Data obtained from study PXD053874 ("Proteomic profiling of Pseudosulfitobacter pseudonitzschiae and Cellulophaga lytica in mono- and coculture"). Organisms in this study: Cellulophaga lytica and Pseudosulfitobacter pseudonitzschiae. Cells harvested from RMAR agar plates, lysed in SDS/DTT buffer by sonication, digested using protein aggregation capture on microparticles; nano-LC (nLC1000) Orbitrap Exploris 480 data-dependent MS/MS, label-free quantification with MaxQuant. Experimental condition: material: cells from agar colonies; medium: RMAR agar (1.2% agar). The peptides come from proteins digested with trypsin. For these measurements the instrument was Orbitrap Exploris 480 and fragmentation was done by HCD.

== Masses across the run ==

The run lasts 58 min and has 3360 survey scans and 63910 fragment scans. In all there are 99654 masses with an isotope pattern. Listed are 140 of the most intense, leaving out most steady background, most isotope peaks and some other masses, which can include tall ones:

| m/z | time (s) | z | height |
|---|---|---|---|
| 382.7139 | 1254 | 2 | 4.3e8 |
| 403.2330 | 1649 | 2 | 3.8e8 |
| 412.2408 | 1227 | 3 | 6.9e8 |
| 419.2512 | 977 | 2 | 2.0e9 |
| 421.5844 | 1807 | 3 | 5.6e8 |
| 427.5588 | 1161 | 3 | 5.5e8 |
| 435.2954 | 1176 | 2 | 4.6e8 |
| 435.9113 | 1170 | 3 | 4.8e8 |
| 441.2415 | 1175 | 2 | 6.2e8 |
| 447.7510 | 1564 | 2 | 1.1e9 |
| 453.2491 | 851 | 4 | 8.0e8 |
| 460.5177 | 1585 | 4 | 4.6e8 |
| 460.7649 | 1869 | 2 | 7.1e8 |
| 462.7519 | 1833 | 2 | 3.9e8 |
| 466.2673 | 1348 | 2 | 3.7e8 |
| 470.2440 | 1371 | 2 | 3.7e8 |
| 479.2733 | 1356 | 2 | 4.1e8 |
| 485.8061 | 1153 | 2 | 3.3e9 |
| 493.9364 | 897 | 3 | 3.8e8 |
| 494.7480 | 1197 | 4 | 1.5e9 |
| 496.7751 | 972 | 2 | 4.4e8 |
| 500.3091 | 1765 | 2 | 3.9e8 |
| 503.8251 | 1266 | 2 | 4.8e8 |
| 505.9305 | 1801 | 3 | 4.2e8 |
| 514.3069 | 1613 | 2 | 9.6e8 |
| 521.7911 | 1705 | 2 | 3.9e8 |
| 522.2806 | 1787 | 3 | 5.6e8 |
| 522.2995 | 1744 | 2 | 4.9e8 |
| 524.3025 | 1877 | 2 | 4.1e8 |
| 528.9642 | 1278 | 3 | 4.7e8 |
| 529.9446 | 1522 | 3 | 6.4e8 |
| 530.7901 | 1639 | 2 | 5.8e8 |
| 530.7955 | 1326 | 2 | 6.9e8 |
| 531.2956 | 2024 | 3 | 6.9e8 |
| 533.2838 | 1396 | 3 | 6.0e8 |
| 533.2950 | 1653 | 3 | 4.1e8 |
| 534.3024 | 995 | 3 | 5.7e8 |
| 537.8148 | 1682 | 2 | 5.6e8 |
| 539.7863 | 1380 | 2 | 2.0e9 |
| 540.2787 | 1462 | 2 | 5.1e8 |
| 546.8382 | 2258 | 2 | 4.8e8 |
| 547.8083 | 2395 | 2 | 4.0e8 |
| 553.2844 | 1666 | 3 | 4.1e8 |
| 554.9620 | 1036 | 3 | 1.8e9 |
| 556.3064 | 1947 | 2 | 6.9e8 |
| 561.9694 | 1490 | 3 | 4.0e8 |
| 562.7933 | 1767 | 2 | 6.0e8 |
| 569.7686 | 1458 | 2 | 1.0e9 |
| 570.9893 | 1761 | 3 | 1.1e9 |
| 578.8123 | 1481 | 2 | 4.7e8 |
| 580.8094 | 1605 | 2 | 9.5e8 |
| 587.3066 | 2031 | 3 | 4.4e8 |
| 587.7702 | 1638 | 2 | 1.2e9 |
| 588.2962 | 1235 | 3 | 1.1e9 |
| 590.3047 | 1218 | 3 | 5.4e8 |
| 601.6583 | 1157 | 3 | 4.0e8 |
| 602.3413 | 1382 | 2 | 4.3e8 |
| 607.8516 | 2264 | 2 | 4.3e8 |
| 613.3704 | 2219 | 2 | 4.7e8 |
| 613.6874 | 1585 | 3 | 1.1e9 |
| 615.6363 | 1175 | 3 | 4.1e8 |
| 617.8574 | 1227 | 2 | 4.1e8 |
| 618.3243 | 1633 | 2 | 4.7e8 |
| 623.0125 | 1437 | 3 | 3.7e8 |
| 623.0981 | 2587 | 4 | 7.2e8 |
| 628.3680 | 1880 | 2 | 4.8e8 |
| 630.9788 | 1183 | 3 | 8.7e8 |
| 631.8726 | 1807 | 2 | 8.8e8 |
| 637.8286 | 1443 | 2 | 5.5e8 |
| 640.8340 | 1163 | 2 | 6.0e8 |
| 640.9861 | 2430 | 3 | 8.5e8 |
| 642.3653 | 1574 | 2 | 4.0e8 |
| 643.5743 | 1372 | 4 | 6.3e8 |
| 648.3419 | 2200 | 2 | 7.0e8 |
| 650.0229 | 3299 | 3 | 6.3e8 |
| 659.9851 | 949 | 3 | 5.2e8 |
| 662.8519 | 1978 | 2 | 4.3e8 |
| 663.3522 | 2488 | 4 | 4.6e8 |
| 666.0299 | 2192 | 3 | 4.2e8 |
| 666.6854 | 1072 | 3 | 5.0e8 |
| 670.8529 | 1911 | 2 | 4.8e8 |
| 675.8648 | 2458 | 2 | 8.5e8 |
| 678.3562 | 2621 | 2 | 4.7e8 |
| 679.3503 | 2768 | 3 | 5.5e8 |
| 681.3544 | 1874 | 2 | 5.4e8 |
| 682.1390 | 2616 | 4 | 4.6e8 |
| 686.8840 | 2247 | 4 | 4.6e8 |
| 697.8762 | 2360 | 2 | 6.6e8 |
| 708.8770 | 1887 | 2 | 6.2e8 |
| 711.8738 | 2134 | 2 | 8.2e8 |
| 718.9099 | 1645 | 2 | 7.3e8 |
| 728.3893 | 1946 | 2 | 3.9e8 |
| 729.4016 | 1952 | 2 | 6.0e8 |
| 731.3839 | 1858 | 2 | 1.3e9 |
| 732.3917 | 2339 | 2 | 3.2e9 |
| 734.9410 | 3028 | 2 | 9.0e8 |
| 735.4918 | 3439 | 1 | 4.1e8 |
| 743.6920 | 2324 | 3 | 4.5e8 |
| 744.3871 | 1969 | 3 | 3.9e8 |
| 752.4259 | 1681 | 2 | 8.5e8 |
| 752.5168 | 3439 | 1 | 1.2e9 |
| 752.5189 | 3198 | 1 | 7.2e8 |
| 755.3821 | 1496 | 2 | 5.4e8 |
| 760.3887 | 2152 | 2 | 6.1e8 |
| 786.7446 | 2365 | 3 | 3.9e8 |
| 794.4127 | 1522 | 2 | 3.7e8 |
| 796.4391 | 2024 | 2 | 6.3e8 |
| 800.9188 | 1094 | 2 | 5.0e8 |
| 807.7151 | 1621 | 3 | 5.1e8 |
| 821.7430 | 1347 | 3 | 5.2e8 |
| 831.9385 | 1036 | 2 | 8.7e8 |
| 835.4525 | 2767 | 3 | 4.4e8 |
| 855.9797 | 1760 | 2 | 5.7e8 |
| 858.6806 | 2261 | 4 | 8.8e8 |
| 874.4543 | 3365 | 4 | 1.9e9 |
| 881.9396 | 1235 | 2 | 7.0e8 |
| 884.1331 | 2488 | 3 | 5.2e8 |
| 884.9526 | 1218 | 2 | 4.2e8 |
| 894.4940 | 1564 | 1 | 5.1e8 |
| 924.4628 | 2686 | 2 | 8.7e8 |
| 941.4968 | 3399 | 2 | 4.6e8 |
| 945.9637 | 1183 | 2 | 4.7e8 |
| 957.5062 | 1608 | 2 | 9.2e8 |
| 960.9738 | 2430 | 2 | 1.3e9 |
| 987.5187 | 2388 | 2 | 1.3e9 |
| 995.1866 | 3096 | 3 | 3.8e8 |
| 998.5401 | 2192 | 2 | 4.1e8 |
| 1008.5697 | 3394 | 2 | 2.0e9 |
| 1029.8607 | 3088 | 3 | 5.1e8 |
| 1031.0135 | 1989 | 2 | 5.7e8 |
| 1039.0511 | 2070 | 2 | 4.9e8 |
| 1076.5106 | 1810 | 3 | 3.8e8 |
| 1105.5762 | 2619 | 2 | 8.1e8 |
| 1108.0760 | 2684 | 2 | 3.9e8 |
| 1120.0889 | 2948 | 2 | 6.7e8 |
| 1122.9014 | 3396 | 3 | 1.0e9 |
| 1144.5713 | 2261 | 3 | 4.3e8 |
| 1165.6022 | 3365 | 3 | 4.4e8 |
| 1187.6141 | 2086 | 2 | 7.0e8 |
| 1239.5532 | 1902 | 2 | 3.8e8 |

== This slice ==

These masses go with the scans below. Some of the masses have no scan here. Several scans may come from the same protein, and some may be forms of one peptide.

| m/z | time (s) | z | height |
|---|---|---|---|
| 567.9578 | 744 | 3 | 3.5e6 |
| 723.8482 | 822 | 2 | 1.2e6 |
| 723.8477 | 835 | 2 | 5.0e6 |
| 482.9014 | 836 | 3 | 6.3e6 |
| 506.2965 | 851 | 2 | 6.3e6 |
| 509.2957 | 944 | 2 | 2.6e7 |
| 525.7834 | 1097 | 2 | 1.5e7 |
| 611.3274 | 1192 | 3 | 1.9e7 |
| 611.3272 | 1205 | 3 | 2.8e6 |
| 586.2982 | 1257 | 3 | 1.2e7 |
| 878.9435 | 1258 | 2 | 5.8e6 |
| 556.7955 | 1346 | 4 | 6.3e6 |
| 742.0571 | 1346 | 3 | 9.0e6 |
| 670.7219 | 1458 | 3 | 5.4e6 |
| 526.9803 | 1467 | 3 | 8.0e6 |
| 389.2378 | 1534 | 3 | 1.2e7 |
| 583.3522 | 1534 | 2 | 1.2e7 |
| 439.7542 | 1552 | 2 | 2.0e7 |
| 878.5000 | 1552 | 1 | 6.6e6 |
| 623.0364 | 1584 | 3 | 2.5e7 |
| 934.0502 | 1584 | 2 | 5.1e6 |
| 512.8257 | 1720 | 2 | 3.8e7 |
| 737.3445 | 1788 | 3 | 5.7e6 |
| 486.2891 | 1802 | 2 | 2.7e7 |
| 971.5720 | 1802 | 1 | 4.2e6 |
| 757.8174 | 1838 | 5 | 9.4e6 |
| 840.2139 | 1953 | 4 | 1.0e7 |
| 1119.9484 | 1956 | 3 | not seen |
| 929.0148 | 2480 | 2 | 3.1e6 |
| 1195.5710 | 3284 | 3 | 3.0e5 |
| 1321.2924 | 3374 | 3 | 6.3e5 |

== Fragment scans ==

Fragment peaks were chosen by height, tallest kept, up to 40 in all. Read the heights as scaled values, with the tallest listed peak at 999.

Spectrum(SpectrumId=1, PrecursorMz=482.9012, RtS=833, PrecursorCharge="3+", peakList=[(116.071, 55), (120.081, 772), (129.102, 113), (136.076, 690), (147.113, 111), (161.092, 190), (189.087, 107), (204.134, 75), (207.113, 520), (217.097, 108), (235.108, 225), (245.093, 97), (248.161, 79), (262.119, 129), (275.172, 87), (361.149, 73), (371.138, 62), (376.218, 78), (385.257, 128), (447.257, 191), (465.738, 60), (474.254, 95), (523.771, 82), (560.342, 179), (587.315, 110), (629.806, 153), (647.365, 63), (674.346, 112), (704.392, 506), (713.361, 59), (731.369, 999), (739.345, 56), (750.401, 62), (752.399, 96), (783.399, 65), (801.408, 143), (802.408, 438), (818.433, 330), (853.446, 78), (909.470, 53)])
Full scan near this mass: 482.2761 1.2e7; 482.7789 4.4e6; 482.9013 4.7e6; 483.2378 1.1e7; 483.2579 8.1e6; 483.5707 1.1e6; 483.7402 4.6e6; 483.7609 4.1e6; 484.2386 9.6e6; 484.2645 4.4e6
Peak identities: 147.113 y1; 204.134 y2; 275.172 y3; 909.470 y9; 523.771 y10^2+; 629.806 y12^2+; 189.087 b2; 129.102 y1-H2O; 161.092 a2; 136.076 Imm-Y
Best candidate: TSPDHGTAYEIAGK (90%)
Looks chimeric with: YAGSSDLPR [z=2] - 235.108 b2; 385.257 y3; 587.315 y5; 674.346 y6; 731.369 y7; 802.408 y8

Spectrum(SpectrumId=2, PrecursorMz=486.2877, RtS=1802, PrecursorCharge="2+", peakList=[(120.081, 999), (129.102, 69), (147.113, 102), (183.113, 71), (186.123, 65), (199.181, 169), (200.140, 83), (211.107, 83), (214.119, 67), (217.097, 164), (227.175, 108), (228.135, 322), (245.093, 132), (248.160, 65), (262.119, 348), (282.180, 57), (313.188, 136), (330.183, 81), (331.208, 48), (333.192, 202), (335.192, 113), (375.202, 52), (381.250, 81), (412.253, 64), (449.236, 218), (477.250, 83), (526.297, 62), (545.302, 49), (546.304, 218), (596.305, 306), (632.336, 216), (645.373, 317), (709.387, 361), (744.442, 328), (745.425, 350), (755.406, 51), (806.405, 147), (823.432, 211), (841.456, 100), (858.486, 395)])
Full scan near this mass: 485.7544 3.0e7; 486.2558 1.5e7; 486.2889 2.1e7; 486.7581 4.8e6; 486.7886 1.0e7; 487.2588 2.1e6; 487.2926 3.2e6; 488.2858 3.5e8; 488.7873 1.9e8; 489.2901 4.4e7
Peak identities: 147.113 y1; 333.192 y2; 546.304 y4; 645.373 y5; 744.442 y6; 858.486 y7; 228.135 b2; 129.102 y1-H2O; 841.456 y7-NH3; 211.107 b2-NH3; 200.140 a2; 313.188 int(NVV); 412.253 int(VVNV)
Best candidate: INVVNVWK (99%)
Looks chimeric with: FNLFNSTK [z=2] - 248.160 y2; 262.119 b2; 335.192 y3; 375.202 b3; 449.236 y4; 596.305 y5; 709.387 y6; 823.432 y7

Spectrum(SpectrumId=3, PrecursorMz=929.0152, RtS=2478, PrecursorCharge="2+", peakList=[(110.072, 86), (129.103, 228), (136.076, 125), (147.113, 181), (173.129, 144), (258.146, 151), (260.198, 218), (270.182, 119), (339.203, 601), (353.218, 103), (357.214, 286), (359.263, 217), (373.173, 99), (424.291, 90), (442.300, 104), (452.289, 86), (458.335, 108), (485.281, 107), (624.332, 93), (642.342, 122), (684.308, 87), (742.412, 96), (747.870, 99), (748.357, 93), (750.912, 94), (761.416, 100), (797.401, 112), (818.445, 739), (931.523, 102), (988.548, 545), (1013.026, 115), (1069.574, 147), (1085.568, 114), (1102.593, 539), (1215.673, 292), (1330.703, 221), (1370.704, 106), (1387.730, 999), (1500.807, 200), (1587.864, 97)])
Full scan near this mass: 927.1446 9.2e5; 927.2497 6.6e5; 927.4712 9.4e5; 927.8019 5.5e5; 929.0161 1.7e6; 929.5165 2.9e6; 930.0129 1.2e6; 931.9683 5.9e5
Peak identities: 147.113 y1; 260.198 y2; 359.263 y3; 458.335 y4; 761.416 y6; 818.445 y7; 931.523 y8; 988.548 y9; 1102.593 y10; 1215.673 y11; 1330.703 y12; 1387.730 y13; 1500.807 y14; 750.912 y14^2+; 1587.864 y15; 270.182 b3; 357.214 b4; 642.342 b7; 1085.568 y10-NH3; 1370.704 y13-NH3; 339.203 b4-H2O; 452.289 b5-H2O; 624.332 b7-H2O; 129.103 a2; 258.146 int(GIS); 373.173 int(SIGD)
Best candidate: VGISIGDLNGIGC[+71.0371]EVVLK (90%)

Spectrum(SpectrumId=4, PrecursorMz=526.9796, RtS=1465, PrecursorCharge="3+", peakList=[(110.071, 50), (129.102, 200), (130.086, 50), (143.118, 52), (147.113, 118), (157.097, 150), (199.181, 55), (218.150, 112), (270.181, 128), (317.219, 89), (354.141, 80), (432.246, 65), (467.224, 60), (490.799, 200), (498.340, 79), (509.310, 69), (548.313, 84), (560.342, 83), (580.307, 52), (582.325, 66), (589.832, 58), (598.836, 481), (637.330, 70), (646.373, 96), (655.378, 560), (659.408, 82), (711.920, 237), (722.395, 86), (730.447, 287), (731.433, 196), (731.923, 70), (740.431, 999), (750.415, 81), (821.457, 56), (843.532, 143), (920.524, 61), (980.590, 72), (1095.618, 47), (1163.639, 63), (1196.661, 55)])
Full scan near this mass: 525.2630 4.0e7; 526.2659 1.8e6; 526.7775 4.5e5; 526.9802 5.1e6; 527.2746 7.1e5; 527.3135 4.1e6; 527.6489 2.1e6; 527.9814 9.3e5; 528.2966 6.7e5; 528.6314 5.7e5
Peak identities: 147.113 y1; 218.150 y2; 317.219 y3; 432.246 y4; 560.342 y5; 659.408 y6; 730.447 y7; 843.532 y8; 980.590 y9; 490.799 y9^2+; 1095.618 y10; 548.313 y10^2+; 1196.661 y11; 598.836 y11^2+; 655.378 y12^2+; 711.920 y13^2+; 740.431 y14^2+; 157.097 b2; 270.181 b3; 920.524 b9; 130.086 y1-NH3; 589.832 y11-H2O^2+; 646.373 y12-H2O^2+; 731.433 y14-H2O^2+; 731.923 y14-NH3^2+; 129.102 a2; 354.141 int(TDH); 467.224 int(LTDH); 110.071 Imm-H
Best candidate: VGLLTDHIAVKDVAK (99%)

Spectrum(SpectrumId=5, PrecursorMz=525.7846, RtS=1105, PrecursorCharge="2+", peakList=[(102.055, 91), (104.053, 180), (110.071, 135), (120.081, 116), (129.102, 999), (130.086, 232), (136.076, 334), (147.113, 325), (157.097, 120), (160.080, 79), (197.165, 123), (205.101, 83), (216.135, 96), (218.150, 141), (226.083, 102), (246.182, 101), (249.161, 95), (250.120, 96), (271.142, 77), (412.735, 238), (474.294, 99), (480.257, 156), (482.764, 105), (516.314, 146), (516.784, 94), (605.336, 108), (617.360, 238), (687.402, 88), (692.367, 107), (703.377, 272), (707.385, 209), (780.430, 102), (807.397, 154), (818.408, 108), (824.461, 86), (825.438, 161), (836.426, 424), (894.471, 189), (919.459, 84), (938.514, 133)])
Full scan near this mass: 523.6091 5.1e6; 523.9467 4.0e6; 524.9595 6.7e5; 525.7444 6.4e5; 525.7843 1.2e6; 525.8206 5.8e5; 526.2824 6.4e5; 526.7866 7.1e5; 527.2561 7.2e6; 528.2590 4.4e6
Peak identities: 147.113 y1; 516.314 y5; 617.360 y6; 780.430 y7; 894.471 y8; 157.097 b2; 271.142 b3; 130.086 y1-NH3; 129.102 a2; 516.784 precursor-H2O^2+; 136.076 Imm-Y
Best candidate: GVNYTAGLQK (99%)

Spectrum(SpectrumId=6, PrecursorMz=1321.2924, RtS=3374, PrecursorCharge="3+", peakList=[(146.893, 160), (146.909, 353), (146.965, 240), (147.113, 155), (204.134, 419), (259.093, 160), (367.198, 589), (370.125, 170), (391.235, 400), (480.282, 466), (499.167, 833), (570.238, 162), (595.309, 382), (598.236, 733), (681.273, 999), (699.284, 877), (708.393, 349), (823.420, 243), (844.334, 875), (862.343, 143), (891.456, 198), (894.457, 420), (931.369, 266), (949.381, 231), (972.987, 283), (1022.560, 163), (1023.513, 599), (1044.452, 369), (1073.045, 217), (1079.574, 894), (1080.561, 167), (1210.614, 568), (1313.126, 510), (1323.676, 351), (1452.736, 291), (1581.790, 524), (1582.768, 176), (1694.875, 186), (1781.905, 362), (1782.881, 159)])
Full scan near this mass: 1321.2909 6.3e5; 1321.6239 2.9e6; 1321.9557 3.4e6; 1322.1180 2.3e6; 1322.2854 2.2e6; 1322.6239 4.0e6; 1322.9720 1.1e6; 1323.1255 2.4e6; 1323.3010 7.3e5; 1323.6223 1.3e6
Peak identities: 147.113 y1; 391.235 y3
Best candidate: MVFGPYSADSFFGSDAYSNFDAILAAYHDQGLIPFK (60%); else something unlisted (40%)

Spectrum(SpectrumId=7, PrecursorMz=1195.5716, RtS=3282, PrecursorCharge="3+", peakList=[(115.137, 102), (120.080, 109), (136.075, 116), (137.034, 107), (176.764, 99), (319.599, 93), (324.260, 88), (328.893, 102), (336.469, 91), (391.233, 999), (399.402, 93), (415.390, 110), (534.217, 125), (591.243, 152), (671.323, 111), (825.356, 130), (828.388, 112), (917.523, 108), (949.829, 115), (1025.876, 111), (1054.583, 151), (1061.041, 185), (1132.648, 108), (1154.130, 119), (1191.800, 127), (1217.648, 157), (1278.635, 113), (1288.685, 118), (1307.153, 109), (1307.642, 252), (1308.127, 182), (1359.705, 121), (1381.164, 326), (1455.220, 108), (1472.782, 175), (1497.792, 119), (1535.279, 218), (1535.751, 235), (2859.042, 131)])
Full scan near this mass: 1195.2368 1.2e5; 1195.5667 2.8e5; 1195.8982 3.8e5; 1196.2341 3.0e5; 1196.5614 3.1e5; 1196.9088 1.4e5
Peak identities: 391.233 y3; 917.523 y8; 1054.583 y9; 1217.648 y10; 1288.685 y11; 1359.705 y12; 1472.782 y13; 1278.635 y23^2+; 1307.153 y24^2+; 591.243 b6; 825.356 b8; 120.080 Imm-F; 136.075 Imm-Y
Best candidate: GPYSADSFFGSDAYSNFDAILAAYHDQGLIPFK (90%)

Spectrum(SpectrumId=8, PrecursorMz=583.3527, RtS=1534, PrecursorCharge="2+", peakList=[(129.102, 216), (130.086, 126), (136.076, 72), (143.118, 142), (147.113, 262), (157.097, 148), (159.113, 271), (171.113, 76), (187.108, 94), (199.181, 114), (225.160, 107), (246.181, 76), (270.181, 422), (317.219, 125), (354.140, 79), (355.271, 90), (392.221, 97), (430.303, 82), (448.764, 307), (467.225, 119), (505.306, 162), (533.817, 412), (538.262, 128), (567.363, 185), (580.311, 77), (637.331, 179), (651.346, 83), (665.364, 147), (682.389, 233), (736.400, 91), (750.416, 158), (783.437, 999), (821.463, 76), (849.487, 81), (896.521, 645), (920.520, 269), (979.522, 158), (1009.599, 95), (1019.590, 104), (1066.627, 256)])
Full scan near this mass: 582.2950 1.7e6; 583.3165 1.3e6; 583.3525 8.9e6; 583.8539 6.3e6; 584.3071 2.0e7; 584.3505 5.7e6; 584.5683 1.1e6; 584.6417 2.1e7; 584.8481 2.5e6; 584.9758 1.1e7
Relative to scan 4, this peptide measures about 413.23 Da lighter. Recurring here: that scan's b2, b3, b9 and y1. Moved by the same mass: scan 4's y6 to 246.181 (y2 here), y7 to 317.219 (y3 here), y8 to 430.303 (y4 here), y9 to 567.363 (y5 here), y10 to 682.389 (y6 here).
Peak identities: 147.113 y1; 246.181 y2; 317.219 y3; 430.303 y4; 567.363 y5; 682.389 y6; 783.437 y7; 392.221 y7^2+; 896.521 y8; 448.764 y8^2+; 1009.599 y9; 505.306 y9^2+; 1066.627 y10; 533.817 y10^2+; 157.097 b2; 270.181 b3; 736.400 b7; 849.487 b8; 920.520 b9; 1019.590 b10; 130.086 y1-NH3; 665.364 y6-NH3; 129.102 a2; 143.118 int(GL-CO); 171.113 int(GL); 354.140 int(TDH); 467.225 int(LTDH)
Best candidate: VGLLTDHIAVK (99%)

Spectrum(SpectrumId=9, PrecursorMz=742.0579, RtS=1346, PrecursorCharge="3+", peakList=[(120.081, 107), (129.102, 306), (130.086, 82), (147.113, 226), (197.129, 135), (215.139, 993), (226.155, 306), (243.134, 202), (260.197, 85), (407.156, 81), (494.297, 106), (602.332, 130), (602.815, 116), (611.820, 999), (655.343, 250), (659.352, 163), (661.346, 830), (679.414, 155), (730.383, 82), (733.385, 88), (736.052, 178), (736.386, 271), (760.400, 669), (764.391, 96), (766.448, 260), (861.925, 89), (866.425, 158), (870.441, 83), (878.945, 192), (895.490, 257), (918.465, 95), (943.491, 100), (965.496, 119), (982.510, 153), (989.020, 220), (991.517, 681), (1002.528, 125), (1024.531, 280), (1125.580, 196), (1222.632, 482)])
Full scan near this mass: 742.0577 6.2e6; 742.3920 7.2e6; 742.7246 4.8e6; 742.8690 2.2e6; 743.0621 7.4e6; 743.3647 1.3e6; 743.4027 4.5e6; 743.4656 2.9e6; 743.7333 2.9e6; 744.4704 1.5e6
Peak identities: 147.113 y1; 260.197 y2; 494.297 y4; 679.414 y6; 766.448 y7; 895.490 y8; 1024.531 y9; 1125.580 y10; 1222.632 y11; 611.820 y11^2+; 764.391 y14^2+; 878.945 y16^2+; 991.517 y18^2+; 661.346 y18^3+; 243.134 b2; 1002.528 b9; 129.102 y1-H2O; 130.086 y1-NH3; 602.815 y11-H2O^2+; 982.510 y18-H2O^2+; 215.139 a2; 736.052 precursor-H2O^3+; 736.386 precursor-NH3^3+; 226.155 int(PK); 602.332 int(PKTQF); 659.352 int(PKTQFG); 120.081 Imm-F
Best candidate: EIPKTQFGTPTEESGKYALK (99%)

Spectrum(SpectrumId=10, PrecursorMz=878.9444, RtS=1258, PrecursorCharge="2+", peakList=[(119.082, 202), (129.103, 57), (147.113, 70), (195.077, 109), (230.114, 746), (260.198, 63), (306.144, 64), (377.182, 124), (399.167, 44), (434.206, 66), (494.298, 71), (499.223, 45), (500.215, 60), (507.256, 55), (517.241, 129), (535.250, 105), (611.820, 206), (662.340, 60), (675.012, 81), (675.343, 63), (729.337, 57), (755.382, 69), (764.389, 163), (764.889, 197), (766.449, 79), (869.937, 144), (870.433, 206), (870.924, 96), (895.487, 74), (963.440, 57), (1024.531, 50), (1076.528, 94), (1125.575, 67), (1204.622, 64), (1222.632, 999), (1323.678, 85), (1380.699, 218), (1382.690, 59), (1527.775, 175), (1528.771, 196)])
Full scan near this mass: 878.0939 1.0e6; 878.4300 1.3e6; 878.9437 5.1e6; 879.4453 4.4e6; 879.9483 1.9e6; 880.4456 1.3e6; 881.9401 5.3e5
Against scan 9, the neutral mass is about 467.28 Da lighter. Recurring here: scan 9's y4, y7, y8, y9, y10, y11, y11^2+ and y14^2+. Shifted by that mass: scan 9's b9 to 535.250 (b5 here).
Peak identities: 147.113 y1; 260.198 y2; 494.298 y4; 766.449 y7; 895.487 y8; 1024.531 y9; 1125.575 y10; 1222.632 y11; 611.820 y11^2+; 1323.678 y12; 662.340 y12^2+; 1380.699 y13; 1527.775 y14; 764.389 y14^2+; 230.114 b2; 377.182 b3; 434.206 b4; 535.250 b5; 129.103 y1-H2O; 1204.622 y11-H2O; 755.382 y14-H2O^2+; 517.241 b5-H2O; 507.256 a5; 869.937 precursor-H2O^2+; 870.433 precursor-NH3^2+; 306.144 int(FGT); 764.889 y14^2+ isotope; 1528.771 y14 isotope
Best candidate: TQFGTPTEESGKYALK (99%)

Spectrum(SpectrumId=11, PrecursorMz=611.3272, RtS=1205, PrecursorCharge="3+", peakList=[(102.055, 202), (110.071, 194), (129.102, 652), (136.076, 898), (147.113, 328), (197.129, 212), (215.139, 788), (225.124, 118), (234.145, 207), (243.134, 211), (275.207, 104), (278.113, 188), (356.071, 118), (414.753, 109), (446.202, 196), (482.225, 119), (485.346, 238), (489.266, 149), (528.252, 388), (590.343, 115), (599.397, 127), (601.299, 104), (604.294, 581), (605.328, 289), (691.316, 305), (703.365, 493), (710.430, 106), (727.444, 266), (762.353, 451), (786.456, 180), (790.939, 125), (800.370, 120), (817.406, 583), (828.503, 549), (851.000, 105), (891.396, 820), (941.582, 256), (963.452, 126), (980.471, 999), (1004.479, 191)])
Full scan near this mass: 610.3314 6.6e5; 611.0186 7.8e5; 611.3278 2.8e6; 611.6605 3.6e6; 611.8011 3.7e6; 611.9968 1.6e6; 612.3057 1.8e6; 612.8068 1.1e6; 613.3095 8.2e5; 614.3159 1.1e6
Peak identities: 147.113 y1; 275.207 y2; 485.346 y4; 727.444 y6; 828.503 y7; 414.753 y7^2+; 941.582 y8; 528.252 b4; 691.316 b5; 762.353 b6; 891.396 b7; 446.202 b7^2+; 1004.479 b8; 129.102 y1-H2O; 605.328 precursor-H2O^3+; 197.129 int(LT-H2O); 215.139 int(LT); 102.055 Imm-E; 136.076 Imm-Y
Best candidate: NRQEYAELTQNPLKK (99%)
Looks chimeric with: EIYNVDNEVK [z=2] - 243.134 b2; 489.266 y4; 604.294 y5; 703.365 y6; 817.406 y7; 980.471 y8

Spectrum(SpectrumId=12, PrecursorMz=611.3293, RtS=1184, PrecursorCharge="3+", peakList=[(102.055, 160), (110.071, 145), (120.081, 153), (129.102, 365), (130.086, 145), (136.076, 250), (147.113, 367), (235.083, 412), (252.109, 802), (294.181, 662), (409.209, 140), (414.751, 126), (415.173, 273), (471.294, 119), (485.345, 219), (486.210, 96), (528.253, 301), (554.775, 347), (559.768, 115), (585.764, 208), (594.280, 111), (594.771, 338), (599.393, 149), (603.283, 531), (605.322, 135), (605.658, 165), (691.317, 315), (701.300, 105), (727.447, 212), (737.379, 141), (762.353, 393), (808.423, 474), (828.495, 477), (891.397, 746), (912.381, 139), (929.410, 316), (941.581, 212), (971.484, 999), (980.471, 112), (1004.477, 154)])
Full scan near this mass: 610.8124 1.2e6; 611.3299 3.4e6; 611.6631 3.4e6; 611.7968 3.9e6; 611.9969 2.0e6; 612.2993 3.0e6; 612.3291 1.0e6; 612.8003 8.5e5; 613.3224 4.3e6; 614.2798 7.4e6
The same precursor as scan 11 and at about the same time. The peaks in common include scan 11's b7, b8, y1, y4, y6, y7, y7^2+ and y8.
Peak identities: 147.113 y1; 485.345 y4; 599.393 y5; 727.447 y6; 828.495 y7; 414.751 y7^2+; 941.581 y8; 471.294 y8^2+; 528.253 b4; 691.317 b5; 762.353 b6; 891.397 b7; 1004.477 b8; 129.102 y1-H2O; 130.086 y1-NH3; 605.322 precursor-H2O^3+; 605.658 precursor-NH3^3+; 102.055 Imm-E; 136.076 Imm-Y
Best candidate: NRQEYAELTQNPLKK (99%)
Looks chimeric with: NHYANTLDFK [z=2] - 252.109 b2; 294.181 y2; 409.209 y3; 415.173 b3; 486.210 b4; 701.300 b6; 737.379 y6; 808.423 y7; 929.410 b8; 971.484 y8

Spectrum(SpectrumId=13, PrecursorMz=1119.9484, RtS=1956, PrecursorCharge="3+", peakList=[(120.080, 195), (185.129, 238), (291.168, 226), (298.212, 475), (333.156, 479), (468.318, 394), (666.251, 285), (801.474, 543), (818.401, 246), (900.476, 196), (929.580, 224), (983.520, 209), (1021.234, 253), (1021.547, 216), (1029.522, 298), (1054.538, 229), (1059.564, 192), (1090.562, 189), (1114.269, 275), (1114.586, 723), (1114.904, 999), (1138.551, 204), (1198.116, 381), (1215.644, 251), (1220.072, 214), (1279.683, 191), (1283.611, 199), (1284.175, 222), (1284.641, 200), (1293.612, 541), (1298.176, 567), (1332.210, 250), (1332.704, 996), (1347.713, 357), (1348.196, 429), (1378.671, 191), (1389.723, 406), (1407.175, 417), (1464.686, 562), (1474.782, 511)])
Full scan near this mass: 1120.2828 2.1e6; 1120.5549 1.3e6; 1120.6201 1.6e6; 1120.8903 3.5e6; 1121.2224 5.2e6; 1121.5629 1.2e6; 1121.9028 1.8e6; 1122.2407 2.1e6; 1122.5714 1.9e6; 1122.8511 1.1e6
Peak identities: 801.474 y7; 929.580 y8; 1332.210 y25^2+; 185.129 b2; 298.212 b3; 468.318 b5; 1114.269 precursor-NH3^3+
Best candidate: IALLGINPHSGDNGVIGKEDDTVLKPTITELK (60%); else something unlisted (40%)

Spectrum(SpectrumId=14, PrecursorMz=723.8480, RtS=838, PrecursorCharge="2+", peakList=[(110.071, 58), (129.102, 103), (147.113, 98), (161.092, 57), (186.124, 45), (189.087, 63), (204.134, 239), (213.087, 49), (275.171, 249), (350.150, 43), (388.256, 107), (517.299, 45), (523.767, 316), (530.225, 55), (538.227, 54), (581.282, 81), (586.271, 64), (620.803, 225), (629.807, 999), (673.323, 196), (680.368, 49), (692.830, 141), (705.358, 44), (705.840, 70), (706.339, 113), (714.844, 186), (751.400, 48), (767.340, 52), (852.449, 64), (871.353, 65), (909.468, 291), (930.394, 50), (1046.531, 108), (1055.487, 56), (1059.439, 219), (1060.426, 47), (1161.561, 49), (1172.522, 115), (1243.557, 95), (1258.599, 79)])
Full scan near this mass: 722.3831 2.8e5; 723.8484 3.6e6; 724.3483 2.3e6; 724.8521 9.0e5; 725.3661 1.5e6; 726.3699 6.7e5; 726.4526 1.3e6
The same neutral mass as scan 1, in a different charge state and at about the same time. Recurring here: scan 1's b2, y1, y2, y3, y9, y10^2+ and y12^2+.
Peak identities: 147.113 y1; 204.134 y2; 275.171 y3; 388.256 y4; 517.299 y5; 680.368 y6; 751.400 y7; 852.449 y8; 909.468 y9; 1046.531 y10; 523.767 y10^2+; 1161.561 y11; 581.282 y11^2+; 1258.599 y12; 629.807 y12^2+; 673.323 y13^2+; 189.087 b2; 538.227 b5; 767.340 b8; 930.394 b9; 1059.439 b10; 530.225 b10^2+; 1172.522 b11; 1243.557 b12; 129.102 y1-H2O; 186.124 y2-H2O; 620.803 y12-H2O^2+; 161.092 a2; 714.844 precursor-H2O^2+; 213.087 int(PD); 110.071 Imm-H
Best candidate: TSPDHGTAYEIAGK (99%)

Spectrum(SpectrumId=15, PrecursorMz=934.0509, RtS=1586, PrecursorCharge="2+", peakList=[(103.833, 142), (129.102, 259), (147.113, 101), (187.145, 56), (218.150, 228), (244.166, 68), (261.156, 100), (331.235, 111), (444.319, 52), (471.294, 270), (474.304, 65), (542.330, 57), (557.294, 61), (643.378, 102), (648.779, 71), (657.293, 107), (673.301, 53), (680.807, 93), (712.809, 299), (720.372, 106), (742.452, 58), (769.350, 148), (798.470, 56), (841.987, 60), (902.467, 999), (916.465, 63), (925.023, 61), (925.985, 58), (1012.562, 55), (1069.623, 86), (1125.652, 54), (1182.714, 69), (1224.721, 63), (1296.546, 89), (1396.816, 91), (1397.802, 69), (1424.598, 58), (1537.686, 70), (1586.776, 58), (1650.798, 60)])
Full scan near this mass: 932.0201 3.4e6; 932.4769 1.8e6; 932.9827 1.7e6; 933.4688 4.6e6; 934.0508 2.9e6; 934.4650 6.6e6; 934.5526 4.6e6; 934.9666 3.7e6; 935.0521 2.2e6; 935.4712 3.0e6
Peak identities: 147.113 y1; 261.156 y2; 471.294 y4; 542.330 y5; 643.378 y6; 742.452 y7; 1069.623 y10; 1182.714 y11; 841.987 y15^2+; 557.294 b5; 798.470 b7; 1012.562 b9; 1125.652 b10; 1224.721 b11; 1396.816 b13; 129.102 y1-H2O
Best candidate: ALKEDKIDVLVTAPINK (99%)
Looks chimeric with: TLNDM[Oxidation]RQEYEQLIAK [z=2] - 218.150 y2; 331.235 y3; 444.319 y4; 1296.546 b10; 1537.686 b12

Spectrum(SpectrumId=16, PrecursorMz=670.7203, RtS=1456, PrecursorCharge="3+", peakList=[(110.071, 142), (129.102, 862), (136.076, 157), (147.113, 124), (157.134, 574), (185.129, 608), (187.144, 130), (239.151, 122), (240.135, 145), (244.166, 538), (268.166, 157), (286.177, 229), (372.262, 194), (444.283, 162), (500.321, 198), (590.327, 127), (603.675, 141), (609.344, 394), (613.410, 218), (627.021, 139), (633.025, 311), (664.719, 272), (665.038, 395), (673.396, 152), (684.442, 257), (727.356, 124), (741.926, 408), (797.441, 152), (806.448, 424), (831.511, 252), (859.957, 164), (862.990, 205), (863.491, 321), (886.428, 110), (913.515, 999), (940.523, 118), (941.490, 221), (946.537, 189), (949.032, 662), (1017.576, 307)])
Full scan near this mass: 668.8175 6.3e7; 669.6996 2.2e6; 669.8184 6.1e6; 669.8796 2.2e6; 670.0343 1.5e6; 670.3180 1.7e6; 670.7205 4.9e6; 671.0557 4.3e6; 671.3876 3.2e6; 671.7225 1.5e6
Peak identities: 147.113 y1; 244.166 y2; 372.262 y3; 500.321 y4; 613.410 y5; 684.442 y6; 831.511 y7; 946.537 y8; 1017.576 y9; 673.396 y12^2+; 741.926 y13^2+; 806.448 y14^2+; 862.990 y15^2+; 913.515 y16^2+; 609.344 y16^3+; 949.032 y17^2+; 633.025 y17^3+; 185.129 b2; 286.177 b3; 590.327 b11^2+; 129.102 y1-H2O; 797.441 y14-H2O^2+; 940.523 y17-NH3^2+; 268.166 b3-H2O; 157.134 a2; 664.719 precursor-H2O^3+; 665.038 precursor-NH3^3+; 110.071 Imm-H; 863.491 y15^2+ isotope
Best candidate: IATIEHSLKADFAIQKPK (99%)

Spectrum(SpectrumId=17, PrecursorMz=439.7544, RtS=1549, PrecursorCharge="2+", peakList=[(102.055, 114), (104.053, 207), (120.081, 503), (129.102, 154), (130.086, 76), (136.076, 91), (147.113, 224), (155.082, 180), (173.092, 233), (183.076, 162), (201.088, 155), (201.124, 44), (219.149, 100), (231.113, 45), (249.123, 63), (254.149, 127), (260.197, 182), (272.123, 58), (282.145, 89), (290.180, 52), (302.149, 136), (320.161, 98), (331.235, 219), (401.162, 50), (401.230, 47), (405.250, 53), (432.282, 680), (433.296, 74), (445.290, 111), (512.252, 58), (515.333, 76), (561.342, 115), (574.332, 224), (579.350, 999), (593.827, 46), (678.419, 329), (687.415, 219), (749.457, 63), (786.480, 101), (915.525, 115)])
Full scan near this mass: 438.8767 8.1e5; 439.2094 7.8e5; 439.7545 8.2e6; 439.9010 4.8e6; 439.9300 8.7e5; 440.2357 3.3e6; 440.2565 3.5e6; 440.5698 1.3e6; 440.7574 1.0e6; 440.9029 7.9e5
Peak identities: 147.113 y1; 260.197 y2; 331.235 y3; 432.282 y4; 579.350 y5; 290.180 y5^2+; 678.419 y6; 749.457 y7; 201.088 b2; 129.102 y1-H2O; 130.086 y1-NH3; 561.342 y5-H2O; 183.076 b2-H2O; 282.145 b3-H2O; 102.055 a1; 173.092 a2; 231.113 int(FT-H2O); 249.123 int(FT); 302.149 int(FTA-H2O); 320.161 int(FTA); 120.081 Imm-F
Best candidate: EAVFTALK (99%)
Looks chimeric with: MDGVEVLEAARK [z=3] - 445.290 y4; 574.332 y5; 687.415 y6; 786.480 y7; 915.525 y8

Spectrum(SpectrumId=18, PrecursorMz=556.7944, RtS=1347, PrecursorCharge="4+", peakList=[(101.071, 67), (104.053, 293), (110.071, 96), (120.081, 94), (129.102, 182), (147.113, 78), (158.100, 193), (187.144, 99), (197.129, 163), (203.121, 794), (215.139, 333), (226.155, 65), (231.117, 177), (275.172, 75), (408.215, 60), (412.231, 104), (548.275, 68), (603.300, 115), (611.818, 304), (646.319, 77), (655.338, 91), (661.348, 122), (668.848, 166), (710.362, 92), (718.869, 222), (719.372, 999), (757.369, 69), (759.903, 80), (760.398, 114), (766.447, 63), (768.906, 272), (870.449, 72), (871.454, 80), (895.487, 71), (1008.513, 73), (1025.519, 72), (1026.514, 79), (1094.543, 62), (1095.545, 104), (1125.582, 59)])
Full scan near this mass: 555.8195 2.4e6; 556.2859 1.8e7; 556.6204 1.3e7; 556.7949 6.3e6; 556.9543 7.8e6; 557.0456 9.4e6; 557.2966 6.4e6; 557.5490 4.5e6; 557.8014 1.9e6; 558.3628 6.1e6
The same neutral mass as scan 9, at another charge and at about the same time. Recurring here: scan 9's y1, y7, y8, y10, y11^2+ and y18^3+.
Peak identities: 147.113 y1; 766.447 y7; 895.487 y8; 1125.582 y10; 611.818 y11^2+; 408.215 y11^3+; 661.348 y18^3+; 129.102 y1-H2O; 603.300 y11-NH3^2+; 215.139 a2; 101.071 Imm-Q; 120.081 Imm-F
Best candidate: EIPKTQFGTPTEESGKYALK (90%)
Looks chimeric with: MVTLQSHLDMVHQK [z=3] - 231.117 b2; 275.172 y2; 412.231 y3; 757.369 y6; 870.449 y7; 1094.543 y9

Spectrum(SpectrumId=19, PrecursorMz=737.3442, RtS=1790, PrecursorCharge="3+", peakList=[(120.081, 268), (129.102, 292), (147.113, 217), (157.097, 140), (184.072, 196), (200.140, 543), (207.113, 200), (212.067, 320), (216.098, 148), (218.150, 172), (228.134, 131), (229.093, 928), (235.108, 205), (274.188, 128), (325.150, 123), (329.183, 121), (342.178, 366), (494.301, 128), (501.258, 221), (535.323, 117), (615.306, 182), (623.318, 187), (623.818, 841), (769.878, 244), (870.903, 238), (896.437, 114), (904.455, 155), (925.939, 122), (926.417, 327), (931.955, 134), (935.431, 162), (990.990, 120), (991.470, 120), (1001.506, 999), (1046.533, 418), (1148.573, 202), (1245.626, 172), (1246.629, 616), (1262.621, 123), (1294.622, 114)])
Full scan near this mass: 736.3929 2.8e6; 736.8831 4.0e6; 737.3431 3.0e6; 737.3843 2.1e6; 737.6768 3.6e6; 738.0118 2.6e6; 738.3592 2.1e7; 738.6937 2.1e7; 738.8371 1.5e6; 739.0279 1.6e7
Peak identities: 147.113 y1; 218.150 y2; 494.301 y4; 904.455 y8; 1001.506 y9; 501.258 y9^2+; 1148.573 y10; 1262.621 y11; 870.903 y15^2+; 991.470 y17^2+; 229.093 b2; 342.178 b3; 129.102 y1-H2O; 200.140 y2-H2O; 926.417 y16-NH3^2+; 212.067 b2-NH3; 325.150 b3-NH3; 216.098 int(QS); 228.134 int(NI); 329.183 int(IQS); 120.081 Imm-F
Best candidate: NNIQSDEFNFPGHTDYLAK (99%)

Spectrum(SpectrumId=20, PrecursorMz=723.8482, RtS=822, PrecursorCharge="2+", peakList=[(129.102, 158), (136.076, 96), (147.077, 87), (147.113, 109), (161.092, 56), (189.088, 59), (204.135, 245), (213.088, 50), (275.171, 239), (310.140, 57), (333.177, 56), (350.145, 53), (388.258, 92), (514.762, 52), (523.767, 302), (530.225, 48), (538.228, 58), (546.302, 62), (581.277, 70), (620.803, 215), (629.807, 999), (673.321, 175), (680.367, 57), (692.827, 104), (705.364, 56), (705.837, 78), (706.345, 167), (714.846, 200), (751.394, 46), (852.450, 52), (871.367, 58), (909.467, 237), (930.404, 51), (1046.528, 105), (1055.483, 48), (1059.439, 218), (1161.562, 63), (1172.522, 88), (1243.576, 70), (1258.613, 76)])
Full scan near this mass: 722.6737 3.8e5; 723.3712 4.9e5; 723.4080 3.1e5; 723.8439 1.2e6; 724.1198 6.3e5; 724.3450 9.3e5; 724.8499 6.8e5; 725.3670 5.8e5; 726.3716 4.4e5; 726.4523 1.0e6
The same neutral mass as scan 1, at another charge and at about the same time. Recurring here: scan 1's b2, y1, y2, y3, y9, y10^2+ and y12^2+.
Peak identities: 147.113 y1; 204.135 y2; 275.171 y3; 388.258 y4; 680.367 y6; 751.394 y7; 852.450 y8; 909.467 y9; 1046.528 y10; 523.767 y10^2+; 1161.562 y11; 581.277 y11^2+; 1258.613 y12; 629.807 y12^2+; 673.321 y13^2+; 189.088 b2; 538.228 b5; 930.404 b9; 1059.439 b10; 530.225 b10^2+; 1172.522 b11; 1243.576 b12; 129.102 y1-H2O; 514.762 y10-H2O^2+; 620.803 y12-H2O^2+; 161.092 a2; 714.846 precursor-H2O^2+; 213.088 int(PD); 350.145 int(PDH); 136.076 Imm-Y
Best candidate: TSPDHGTAYEIAGK (99%)

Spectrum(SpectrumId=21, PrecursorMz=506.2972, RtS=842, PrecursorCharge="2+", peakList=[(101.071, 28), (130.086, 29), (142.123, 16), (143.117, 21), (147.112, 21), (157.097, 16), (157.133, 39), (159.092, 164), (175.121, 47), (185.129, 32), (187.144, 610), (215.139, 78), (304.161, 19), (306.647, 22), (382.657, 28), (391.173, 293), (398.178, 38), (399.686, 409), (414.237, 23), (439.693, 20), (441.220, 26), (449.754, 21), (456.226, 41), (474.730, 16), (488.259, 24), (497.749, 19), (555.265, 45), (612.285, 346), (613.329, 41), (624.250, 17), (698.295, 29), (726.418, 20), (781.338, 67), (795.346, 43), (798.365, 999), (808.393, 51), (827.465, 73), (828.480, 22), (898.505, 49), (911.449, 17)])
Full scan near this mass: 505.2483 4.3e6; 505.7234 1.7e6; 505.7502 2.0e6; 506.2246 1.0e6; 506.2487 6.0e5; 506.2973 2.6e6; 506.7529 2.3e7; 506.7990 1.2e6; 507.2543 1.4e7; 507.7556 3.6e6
Against scan 16, the neutral mass is about 998.56 Da lighter. Recurring here: scan 16's b2 and y1. Moved by the same mass, divided by the ion's charge: scan 16's y16^2+ to 414.237 (y7^2+ here), y17^2+ to 449.754 (y8^2+ here).
Peak identities: 147.112 y1; 613.329 y5; 726.418 y6; 827.465 y7; 414.237 y7^2+; 898.505 y8; 449.754 y8^2+; 185.129 b2; 130.086 y1-NH3; 157.133 a2
Best candidate: IATIEHSLK (90%)
Looks chimeric with: TIWGNHER [z=2] - 175.121 y1; 215.139 b2; 304.161 y2; 441.220 y3; 555.265 y4; 612.285 y5; 798.365 y6; 911.449 y7

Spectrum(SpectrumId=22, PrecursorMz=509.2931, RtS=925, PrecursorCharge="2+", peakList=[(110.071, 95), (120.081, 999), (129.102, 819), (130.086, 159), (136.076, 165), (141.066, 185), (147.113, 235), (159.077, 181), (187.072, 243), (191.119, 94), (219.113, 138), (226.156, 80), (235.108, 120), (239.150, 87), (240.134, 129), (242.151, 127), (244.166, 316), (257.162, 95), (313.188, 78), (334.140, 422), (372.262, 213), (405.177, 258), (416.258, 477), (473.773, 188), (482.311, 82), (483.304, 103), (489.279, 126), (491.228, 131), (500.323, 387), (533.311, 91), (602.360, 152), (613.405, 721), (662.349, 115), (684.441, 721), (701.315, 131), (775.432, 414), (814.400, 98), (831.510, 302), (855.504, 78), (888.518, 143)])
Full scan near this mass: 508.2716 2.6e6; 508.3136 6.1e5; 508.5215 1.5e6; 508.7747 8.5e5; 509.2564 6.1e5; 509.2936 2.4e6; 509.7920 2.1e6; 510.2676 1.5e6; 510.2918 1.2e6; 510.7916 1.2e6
Against scan 16, the neutral mass is about 992.57 Da lighter. Shared peaks include that scan's y1, y2, y3, y4, y5, y6 and y7.
Peak identities: 147.113 y1; 244.166 y2; 372.262 y3; 500.323 y4; 613.405 y5; 684.441 y6; 831.510 y7; 416.258 y7^2+; 473.773 y8^2+; 187.072 b2; 334.140 b3; 405.177 b4; 129.102 y1-H2O; 130.086 y1-NH3; 226.156 y2-H2O; 482.311 y4-H2O; 242.151 y4-NH3^2+; 159.077 a2; 191.119 int(FA-CO); 219.113 int(FA); 257.162 int(QK); 313.188 int(AIQ); 120.081 Imm-F
Best candidate: ADFAIQKPK (99%)

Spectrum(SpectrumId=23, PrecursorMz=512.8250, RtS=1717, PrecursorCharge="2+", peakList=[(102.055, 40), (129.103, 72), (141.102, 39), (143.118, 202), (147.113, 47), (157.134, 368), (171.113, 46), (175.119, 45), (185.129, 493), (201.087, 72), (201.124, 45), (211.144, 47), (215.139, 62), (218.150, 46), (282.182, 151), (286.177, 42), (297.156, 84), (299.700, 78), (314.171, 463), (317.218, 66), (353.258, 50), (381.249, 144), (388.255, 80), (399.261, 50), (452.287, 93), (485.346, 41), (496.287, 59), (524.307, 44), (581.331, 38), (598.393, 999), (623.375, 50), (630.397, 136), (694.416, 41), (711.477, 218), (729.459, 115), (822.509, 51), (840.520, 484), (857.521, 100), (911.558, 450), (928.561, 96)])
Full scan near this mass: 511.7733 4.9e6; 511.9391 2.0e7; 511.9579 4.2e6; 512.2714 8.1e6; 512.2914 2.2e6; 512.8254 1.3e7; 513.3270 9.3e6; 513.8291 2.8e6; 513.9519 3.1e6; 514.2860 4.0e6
Peak identities: 147.113 y1; 218.150 y2; 317.218 y3; 840.520 y8; 185.129 b2; 129.103 y1-H2O; 201.124 y2-NH3; 822.509 y8-H2O; 157.134 a2; 282.182 int(LPA); 314.171 int(ALE); 581.331 int(PALEVA); 102.055 Imm-E
Best candidate: ALLPALEVAK (65%); else something unlisted (35%)

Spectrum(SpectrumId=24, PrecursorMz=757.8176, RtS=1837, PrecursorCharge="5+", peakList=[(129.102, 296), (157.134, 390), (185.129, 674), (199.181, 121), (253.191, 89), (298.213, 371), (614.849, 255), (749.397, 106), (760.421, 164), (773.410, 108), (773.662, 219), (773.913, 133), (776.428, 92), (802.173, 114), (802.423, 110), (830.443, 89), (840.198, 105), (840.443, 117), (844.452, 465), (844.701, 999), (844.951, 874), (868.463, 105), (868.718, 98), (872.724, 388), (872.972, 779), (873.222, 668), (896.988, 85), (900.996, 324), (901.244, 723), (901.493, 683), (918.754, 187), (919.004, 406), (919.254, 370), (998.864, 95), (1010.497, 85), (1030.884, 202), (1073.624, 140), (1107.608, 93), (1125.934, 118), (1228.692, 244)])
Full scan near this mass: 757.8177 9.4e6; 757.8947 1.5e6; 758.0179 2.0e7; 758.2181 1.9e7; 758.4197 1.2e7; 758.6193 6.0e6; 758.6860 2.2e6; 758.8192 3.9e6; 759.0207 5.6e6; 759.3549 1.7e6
Peak identities: 1228.692 y11; 614.849 y11^2+; 1107.608 y20^2+; 776.428 y21^3+; 1030.884 y29^3+; 185.129 b2; 298.213 b3; 1073.624 b11; 129.102 y1-H2O; 157.134 a2
Best candidate: IALLGINPHSGDNGVIGKEDDTVLKPTITELKNQGK (60%); else something unlisted (40%)

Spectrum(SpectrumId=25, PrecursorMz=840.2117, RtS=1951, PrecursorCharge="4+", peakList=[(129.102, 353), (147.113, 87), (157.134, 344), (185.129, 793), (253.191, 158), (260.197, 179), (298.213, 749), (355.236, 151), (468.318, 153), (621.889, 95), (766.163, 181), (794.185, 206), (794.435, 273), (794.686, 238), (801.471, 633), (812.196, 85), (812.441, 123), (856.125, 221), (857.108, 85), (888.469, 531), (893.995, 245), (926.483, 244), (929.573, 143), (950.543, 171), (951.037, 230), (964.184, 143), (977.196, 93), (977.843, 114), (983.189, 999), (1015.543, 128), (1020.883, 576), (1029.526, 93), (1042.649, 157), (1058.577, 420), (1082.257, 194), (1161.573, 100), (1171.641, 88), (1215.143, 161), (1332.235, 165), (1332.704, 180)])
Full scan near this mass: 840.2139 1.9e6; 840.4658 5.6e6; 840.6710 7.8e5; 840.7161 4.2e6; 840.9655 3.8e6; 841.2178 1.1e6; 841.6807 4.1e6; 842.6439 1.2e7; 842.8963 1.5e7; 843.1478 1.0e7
Peak identities: 147.113 y1; 260.197 y2; 801.471 y7; 1042.649 y9; 621.889 y11^2+; 893.995 y16^2+; 950.543 y17^2+; 1171.641 y22^2+; 856.125 y24^3+; 888.469 y25^3+; 926.483 y26^3+; 964.184 y27^3+; 983.189 y28^3+; 1020.883 y29^3+; 1058.577 y30^3+; 794.185 y30^4+; 1082.257 y31^3+; 185.129 b2; 298.213 b3; 468.318 b5; 1215.143 b24^2+; 129.102 y1-H2O; 157.134 a2; 355.236 int(ALLG); 794.435 y30^4+ isotope; 794.686 y30^4+ 2nd isotope; 951.037 y17^2+ isotope
Best candidate: IALLGINPHSGDNGVIGKEDDTVLKPTITELK (99%)

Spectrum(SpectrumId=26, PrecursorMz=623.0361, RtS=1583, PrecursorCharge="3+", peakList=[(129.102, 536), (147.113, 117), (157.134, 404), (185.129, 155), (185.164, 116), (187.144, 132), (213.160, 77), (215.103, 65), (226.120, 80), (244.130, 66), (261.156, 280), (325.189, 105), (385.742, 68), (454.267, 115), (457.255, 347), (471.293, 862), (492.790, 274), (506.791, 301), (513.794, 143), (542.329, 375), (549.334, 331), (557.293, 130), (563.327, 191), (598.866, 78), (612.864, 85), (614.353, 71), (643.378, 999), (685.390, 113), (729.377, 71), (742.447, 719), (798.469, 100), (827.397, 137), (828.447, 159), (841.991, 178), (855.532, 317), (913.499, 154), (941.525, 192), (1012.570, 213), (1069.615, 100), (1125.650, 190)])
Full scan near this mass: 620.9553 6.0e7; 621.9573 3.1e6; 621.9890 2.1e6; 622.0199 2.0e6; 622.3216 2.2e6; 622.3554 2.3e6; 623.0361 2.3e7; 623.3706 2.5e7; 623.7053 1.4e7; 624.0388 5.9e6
Same neutral mass as scan 15, at another charge and at about the same time. The peaks in common include that scan's b10, y1, y2, y4, y5, y6, y7 and y15^2+.
Peak identities: 147.113 y1; 261.156 y2; 471.293 y4; 542.329 y5; 643.378 y6; 742.447 y7; 855.532 y8; 841.991 y15^2+; 185.129 b2; 557.293 b5; 685.390 b6; 798.469 b7; 913.499 b8; 457.255 b8^2+; 1012.570 b9; 506.791 b9^2+; 1125.650 b10; 563.327 b10^2+; 612.864 b11^2+; 129.102 y1-H2O; 244.130 y2-NH3; 454.267 y4-NH3; 157.134 a2; 185.164 int(VL-CO); 213.160 int(VL); 215.103 int(DV); 325.189 int(PIN)
Best candidate: ALKEDKIDVLVTAPINK (99%)

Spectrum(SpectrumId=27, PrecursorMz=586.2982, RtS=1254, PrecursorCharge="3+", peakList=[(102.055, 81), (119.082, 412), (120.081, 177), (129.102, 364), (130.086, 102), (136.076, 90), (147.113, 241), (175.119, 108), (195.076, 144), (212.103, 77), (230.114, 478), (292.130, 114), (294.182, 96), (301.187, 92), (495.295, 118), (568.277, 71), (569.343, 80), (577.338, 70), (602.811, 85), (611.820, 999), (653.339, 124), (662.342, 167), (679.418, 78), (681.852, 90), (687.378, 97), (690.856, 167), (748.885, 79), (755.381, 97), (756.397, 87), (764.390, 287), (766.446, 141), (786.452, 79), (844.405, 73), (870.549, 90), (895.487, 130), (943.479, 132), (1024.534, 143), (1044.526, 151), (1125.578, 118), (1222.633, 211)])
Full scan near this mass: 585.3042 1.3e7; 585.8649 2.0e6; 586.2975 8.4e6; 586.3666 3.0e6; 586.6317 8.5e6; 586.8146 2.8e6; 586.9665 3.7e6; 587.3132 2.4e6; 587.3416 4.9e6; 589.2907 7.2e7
Same neutral mass as scan 10, at another charge and at about the same time. Shared peaks include scan 10's y7, y8, y9, y10, y11, y11^2+, y12^2+ and y14^2+.
Peak identities: 147.113 y1; 679.418 y6; 766.446 y7; 895.487 y8; 1024.534 y9; 1125.578 y10; 1222.633 y11; 611.820 y11^2+; 662.342 y12^2+; 690.856 y13^2+; 764.390 y14^2+; 230.114 b2; 129.102 y1-H2O; 130.086 y1-NH3; 602.811 y11-H2O^2+; 653.339 y12-H2O^2+; 681.852 y13-H2O^2+; 755.381 y14-H2O^2+; 212.103 b2-H2O; 102.055 Imm-E; 120.081 Imm-F; 136.076 Imm-Y
Best candidate: TQFGTPTEESGKYALK (99%)

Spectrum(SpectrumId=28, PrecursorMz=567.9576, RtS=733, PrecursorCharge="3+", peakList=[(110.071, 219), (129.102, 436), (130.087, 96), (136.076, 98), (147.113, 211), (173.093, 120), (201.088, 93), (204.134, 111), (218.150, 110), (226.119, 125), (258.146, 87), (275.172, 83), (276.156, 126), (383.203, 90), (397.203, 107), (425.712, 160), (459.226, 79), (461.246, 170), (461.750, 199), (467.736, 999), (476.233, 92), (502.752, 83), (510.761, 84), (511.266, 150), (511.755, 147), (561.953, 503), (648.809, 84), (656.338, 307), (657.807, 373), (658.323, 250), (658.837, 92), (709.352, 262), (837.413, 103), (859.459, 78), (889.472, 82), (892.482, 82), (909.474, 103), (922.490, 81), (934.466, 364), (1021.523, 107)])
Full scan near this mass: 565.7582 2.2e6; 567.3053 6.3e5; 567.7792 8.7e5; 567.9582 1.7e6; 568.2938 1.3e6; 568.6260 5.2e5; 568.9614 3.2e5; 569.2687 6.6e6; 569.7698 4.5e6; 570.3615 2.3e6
Against scan 20, this peptide measures about 255.17 Da heavier. Recurring here: scan 20's y1, y2, y3 and y9. Shifted by that mass, divided by the ion's charge: scan 20's b10^2+ to 657.807 (b12^2+ here).
Peak identities: 147.113 y1; 204.134 y2; 275.172 y3; 909.474 y9; 656.338 b6; 397.203 b7^2+; 425.712 b8^2+; 476.233 b9^2+; 511.755 b10^2+; 657.807 b12^2+; 129.102 y1-H2O; 130.087 y1-NH3; 258.146 y3-NH3; 502.752 b10-H2O^2+; 648.809 b12-H2O^2+; 561.953 precursor-H2O^3+; 173.093 int(TA); 110.071 Imm-H; 136.076 Imm-Y
Best candidate: VRTSPDHGTAYEIAGK (99%)

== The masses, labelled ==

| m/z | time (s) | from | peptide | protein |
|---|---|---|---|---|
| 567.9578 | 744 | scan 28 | VRTSPDHGTAYEIAGK | 4-hydroxythreonine-4-phosphate dehydrogenase (F0RGS0) |
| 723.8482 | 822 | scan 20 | TSPDHGTAYEIAGK | 4-hydroxythreonine-4-phosphate dehydrogenase (F0RGS0) |
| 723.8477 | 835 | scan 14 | TSPDHGTAYEIAGK | 4-hydroxythreonine-4-phosphate dehydrogenase (F0RGS0) |
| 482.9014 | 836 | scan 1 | TSPDHGTAYEIAGK | 4-hydroxythreonine-4-phosphate dehydrogenase (F0RGS0) |
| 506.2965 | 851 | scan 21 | IATIEHSLK | 4-hydroxythreonine-4-phosphate dehydrogenase (F0RGS0) |
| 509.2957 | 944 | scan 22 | ADFAIQKPK | 4-hydroxythreonine-4-phosphate dehydrogenase (F0RGS0) |
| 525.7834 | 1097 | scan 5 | GVNYTAGLQK | 4-hydroxythreonine-4-phosphate dehydrogenase (F0RGS0) |
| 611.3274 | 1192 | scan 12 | NRQEYAELTQNPLKK | 4-hydroxythreonine-4-phosphate dehydrogenase (F0RGS0) |
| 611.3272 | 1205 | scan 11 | NRQEYAELTQNPLKK | 4-hydroxythreonine-4-phosphate dehydrogenase (F0RGS0) |
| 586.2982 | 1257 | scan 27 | TQFGTPTEESGKYALK | 4-hydroxythreonine-4-phosphate dehydrogenase (F0RGS0) |
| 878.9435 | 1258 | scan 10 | TQFGTPTEESGKYALK | 4-hydroxythreonine-4-phosphate dehydrogenase (F0RGS0) |
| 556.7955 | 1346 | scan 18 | EIPKTQFGTPTEESGKYALK | 4-hydroxythreonine-4-phosphate dehydrogenase (F0RGS0) |
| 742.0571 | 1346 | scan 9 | EIPKTQFGTPTEESGKYALK | 4-hydroxythreonine-4-phosphate dehydrogenase (F0RGS0) |
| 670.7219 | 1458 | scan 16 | IATIEHSLKADFAIQKPK | 4-hydroxythreonine-4-phosphate dehydrogenase (F0RGS0) |
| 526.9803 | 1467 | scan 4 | VGLLTDHIAVKDVAK | 4-hydroxythreonine-4-phosphate dehydrogenase (F0RGS0) |
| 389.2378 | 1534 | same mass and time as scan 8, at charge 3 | VGLLTDHIAVK | 4-hydroxythreonine-4-phosphate dehydrogenase (F0RGS0) |
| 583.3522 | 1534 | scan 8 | VGLLTDHIAVK | 4-hydroxythreonine-4-phosphate dehydrogenase (F0RGS0) |
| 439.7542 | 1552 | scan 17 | EAVFTALK | 4-hydroxythreonine-4-phosphate dehydrogenase (F0RGS0) |
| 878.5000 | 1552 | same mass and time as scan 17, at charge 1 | EAVFTALK | 4-hydroxythreonine-4-phosphate dehydrogenase (F0RGS0) |
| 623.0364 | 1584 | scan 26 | ALKEDKIDVLVTAPINK | 4-hydroxythreonine-4-phosphate dehydrogenase (F0RGS0) |
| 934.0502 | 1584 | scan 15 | ALKEDKIDVLVTAPINK | 4-hydroxythreonine-4-phosphate dehydrogenase (F0RGS0) |
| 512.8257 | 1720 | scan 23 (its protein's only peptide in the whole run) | ALLPALEVAK (uncertain) | rlmD, if the peptide is right (rests on one peptide) |
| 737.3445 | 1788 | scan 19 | NNIQSDEFNFPGHTDYLAK | 4-hydroxythreonine-4-phosphate dehydrogenase (F0RGS0) |
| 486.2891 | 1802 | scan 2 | INVVNVWK | 4-hydroxythreonine-4-phosphate dehydrogenase (F0RGS0) |
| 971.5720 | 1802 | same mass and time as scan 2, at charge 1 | INVVNVWK | 4-hydroxythreonine-4-phosphate dehydrogenase (F0RGS0) |
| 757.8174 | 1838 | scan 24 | IALLGINPHSGDNGVIGKEDDTVLKPTITELKNQGK (uncertain) | 4-hydroxythreonine-4-phosphate dehydrogenase (F0RGS0), if the peptide is right |
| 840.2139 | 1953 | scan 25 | IALLGINPHSGDNGVIGKEDDTVLKPTITELK | 4-hydroxythreonine-4-phosphate dehydrogenase (F0RGS0) |
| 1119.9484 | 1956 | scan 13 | IALLGINPHSGDNGVIGKEDDTVLKPTITELK (uncertain) | 4-hydroxythreonine-4-phosphate dehydrogenase (F0RGS0), if the peptide is right |
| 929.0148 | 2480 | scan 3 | VGISIGDLNGIGC[+71.0371]EVVLK | 4-hydroxythreonine-4-phosphate dehydrogenase (F0RGS0) |
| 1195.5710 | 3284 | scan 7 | GPYSADSFFGSDAYSNFDAILAAYHDQGLIPFK | 4-hydroxythreonine-4-phosphate dehydrogenase (F0RGS0) |
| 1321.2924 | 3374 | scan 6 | MVFGPYSADSFFGSDAYSNFDAILAAYHDQGLIPFK (uncertain) | 4-hydroxythreonine-4-phosphate dehydrogenase (F0RGS0), if the peptide is right |

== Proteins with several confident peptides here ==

- Scans 1, 2, 3, 4, 5, 7, 8, 9, 10, 11, 12, 14, 15, 16, 17, 18, 19, 20, 21, 22, 25, 26, 27 and 28: 18 peptides of 4-hydroxythreonine-4-phosphate dehydrogenase (Celly_1271, F0RGS0). These scans cover residues 9-26, 75-102, 110-145, 162-176, 187-236, 244-276, 283-308, 318-325 and 329-343 of its 350 residues. Scans 6, 13 and 24 may belong here too.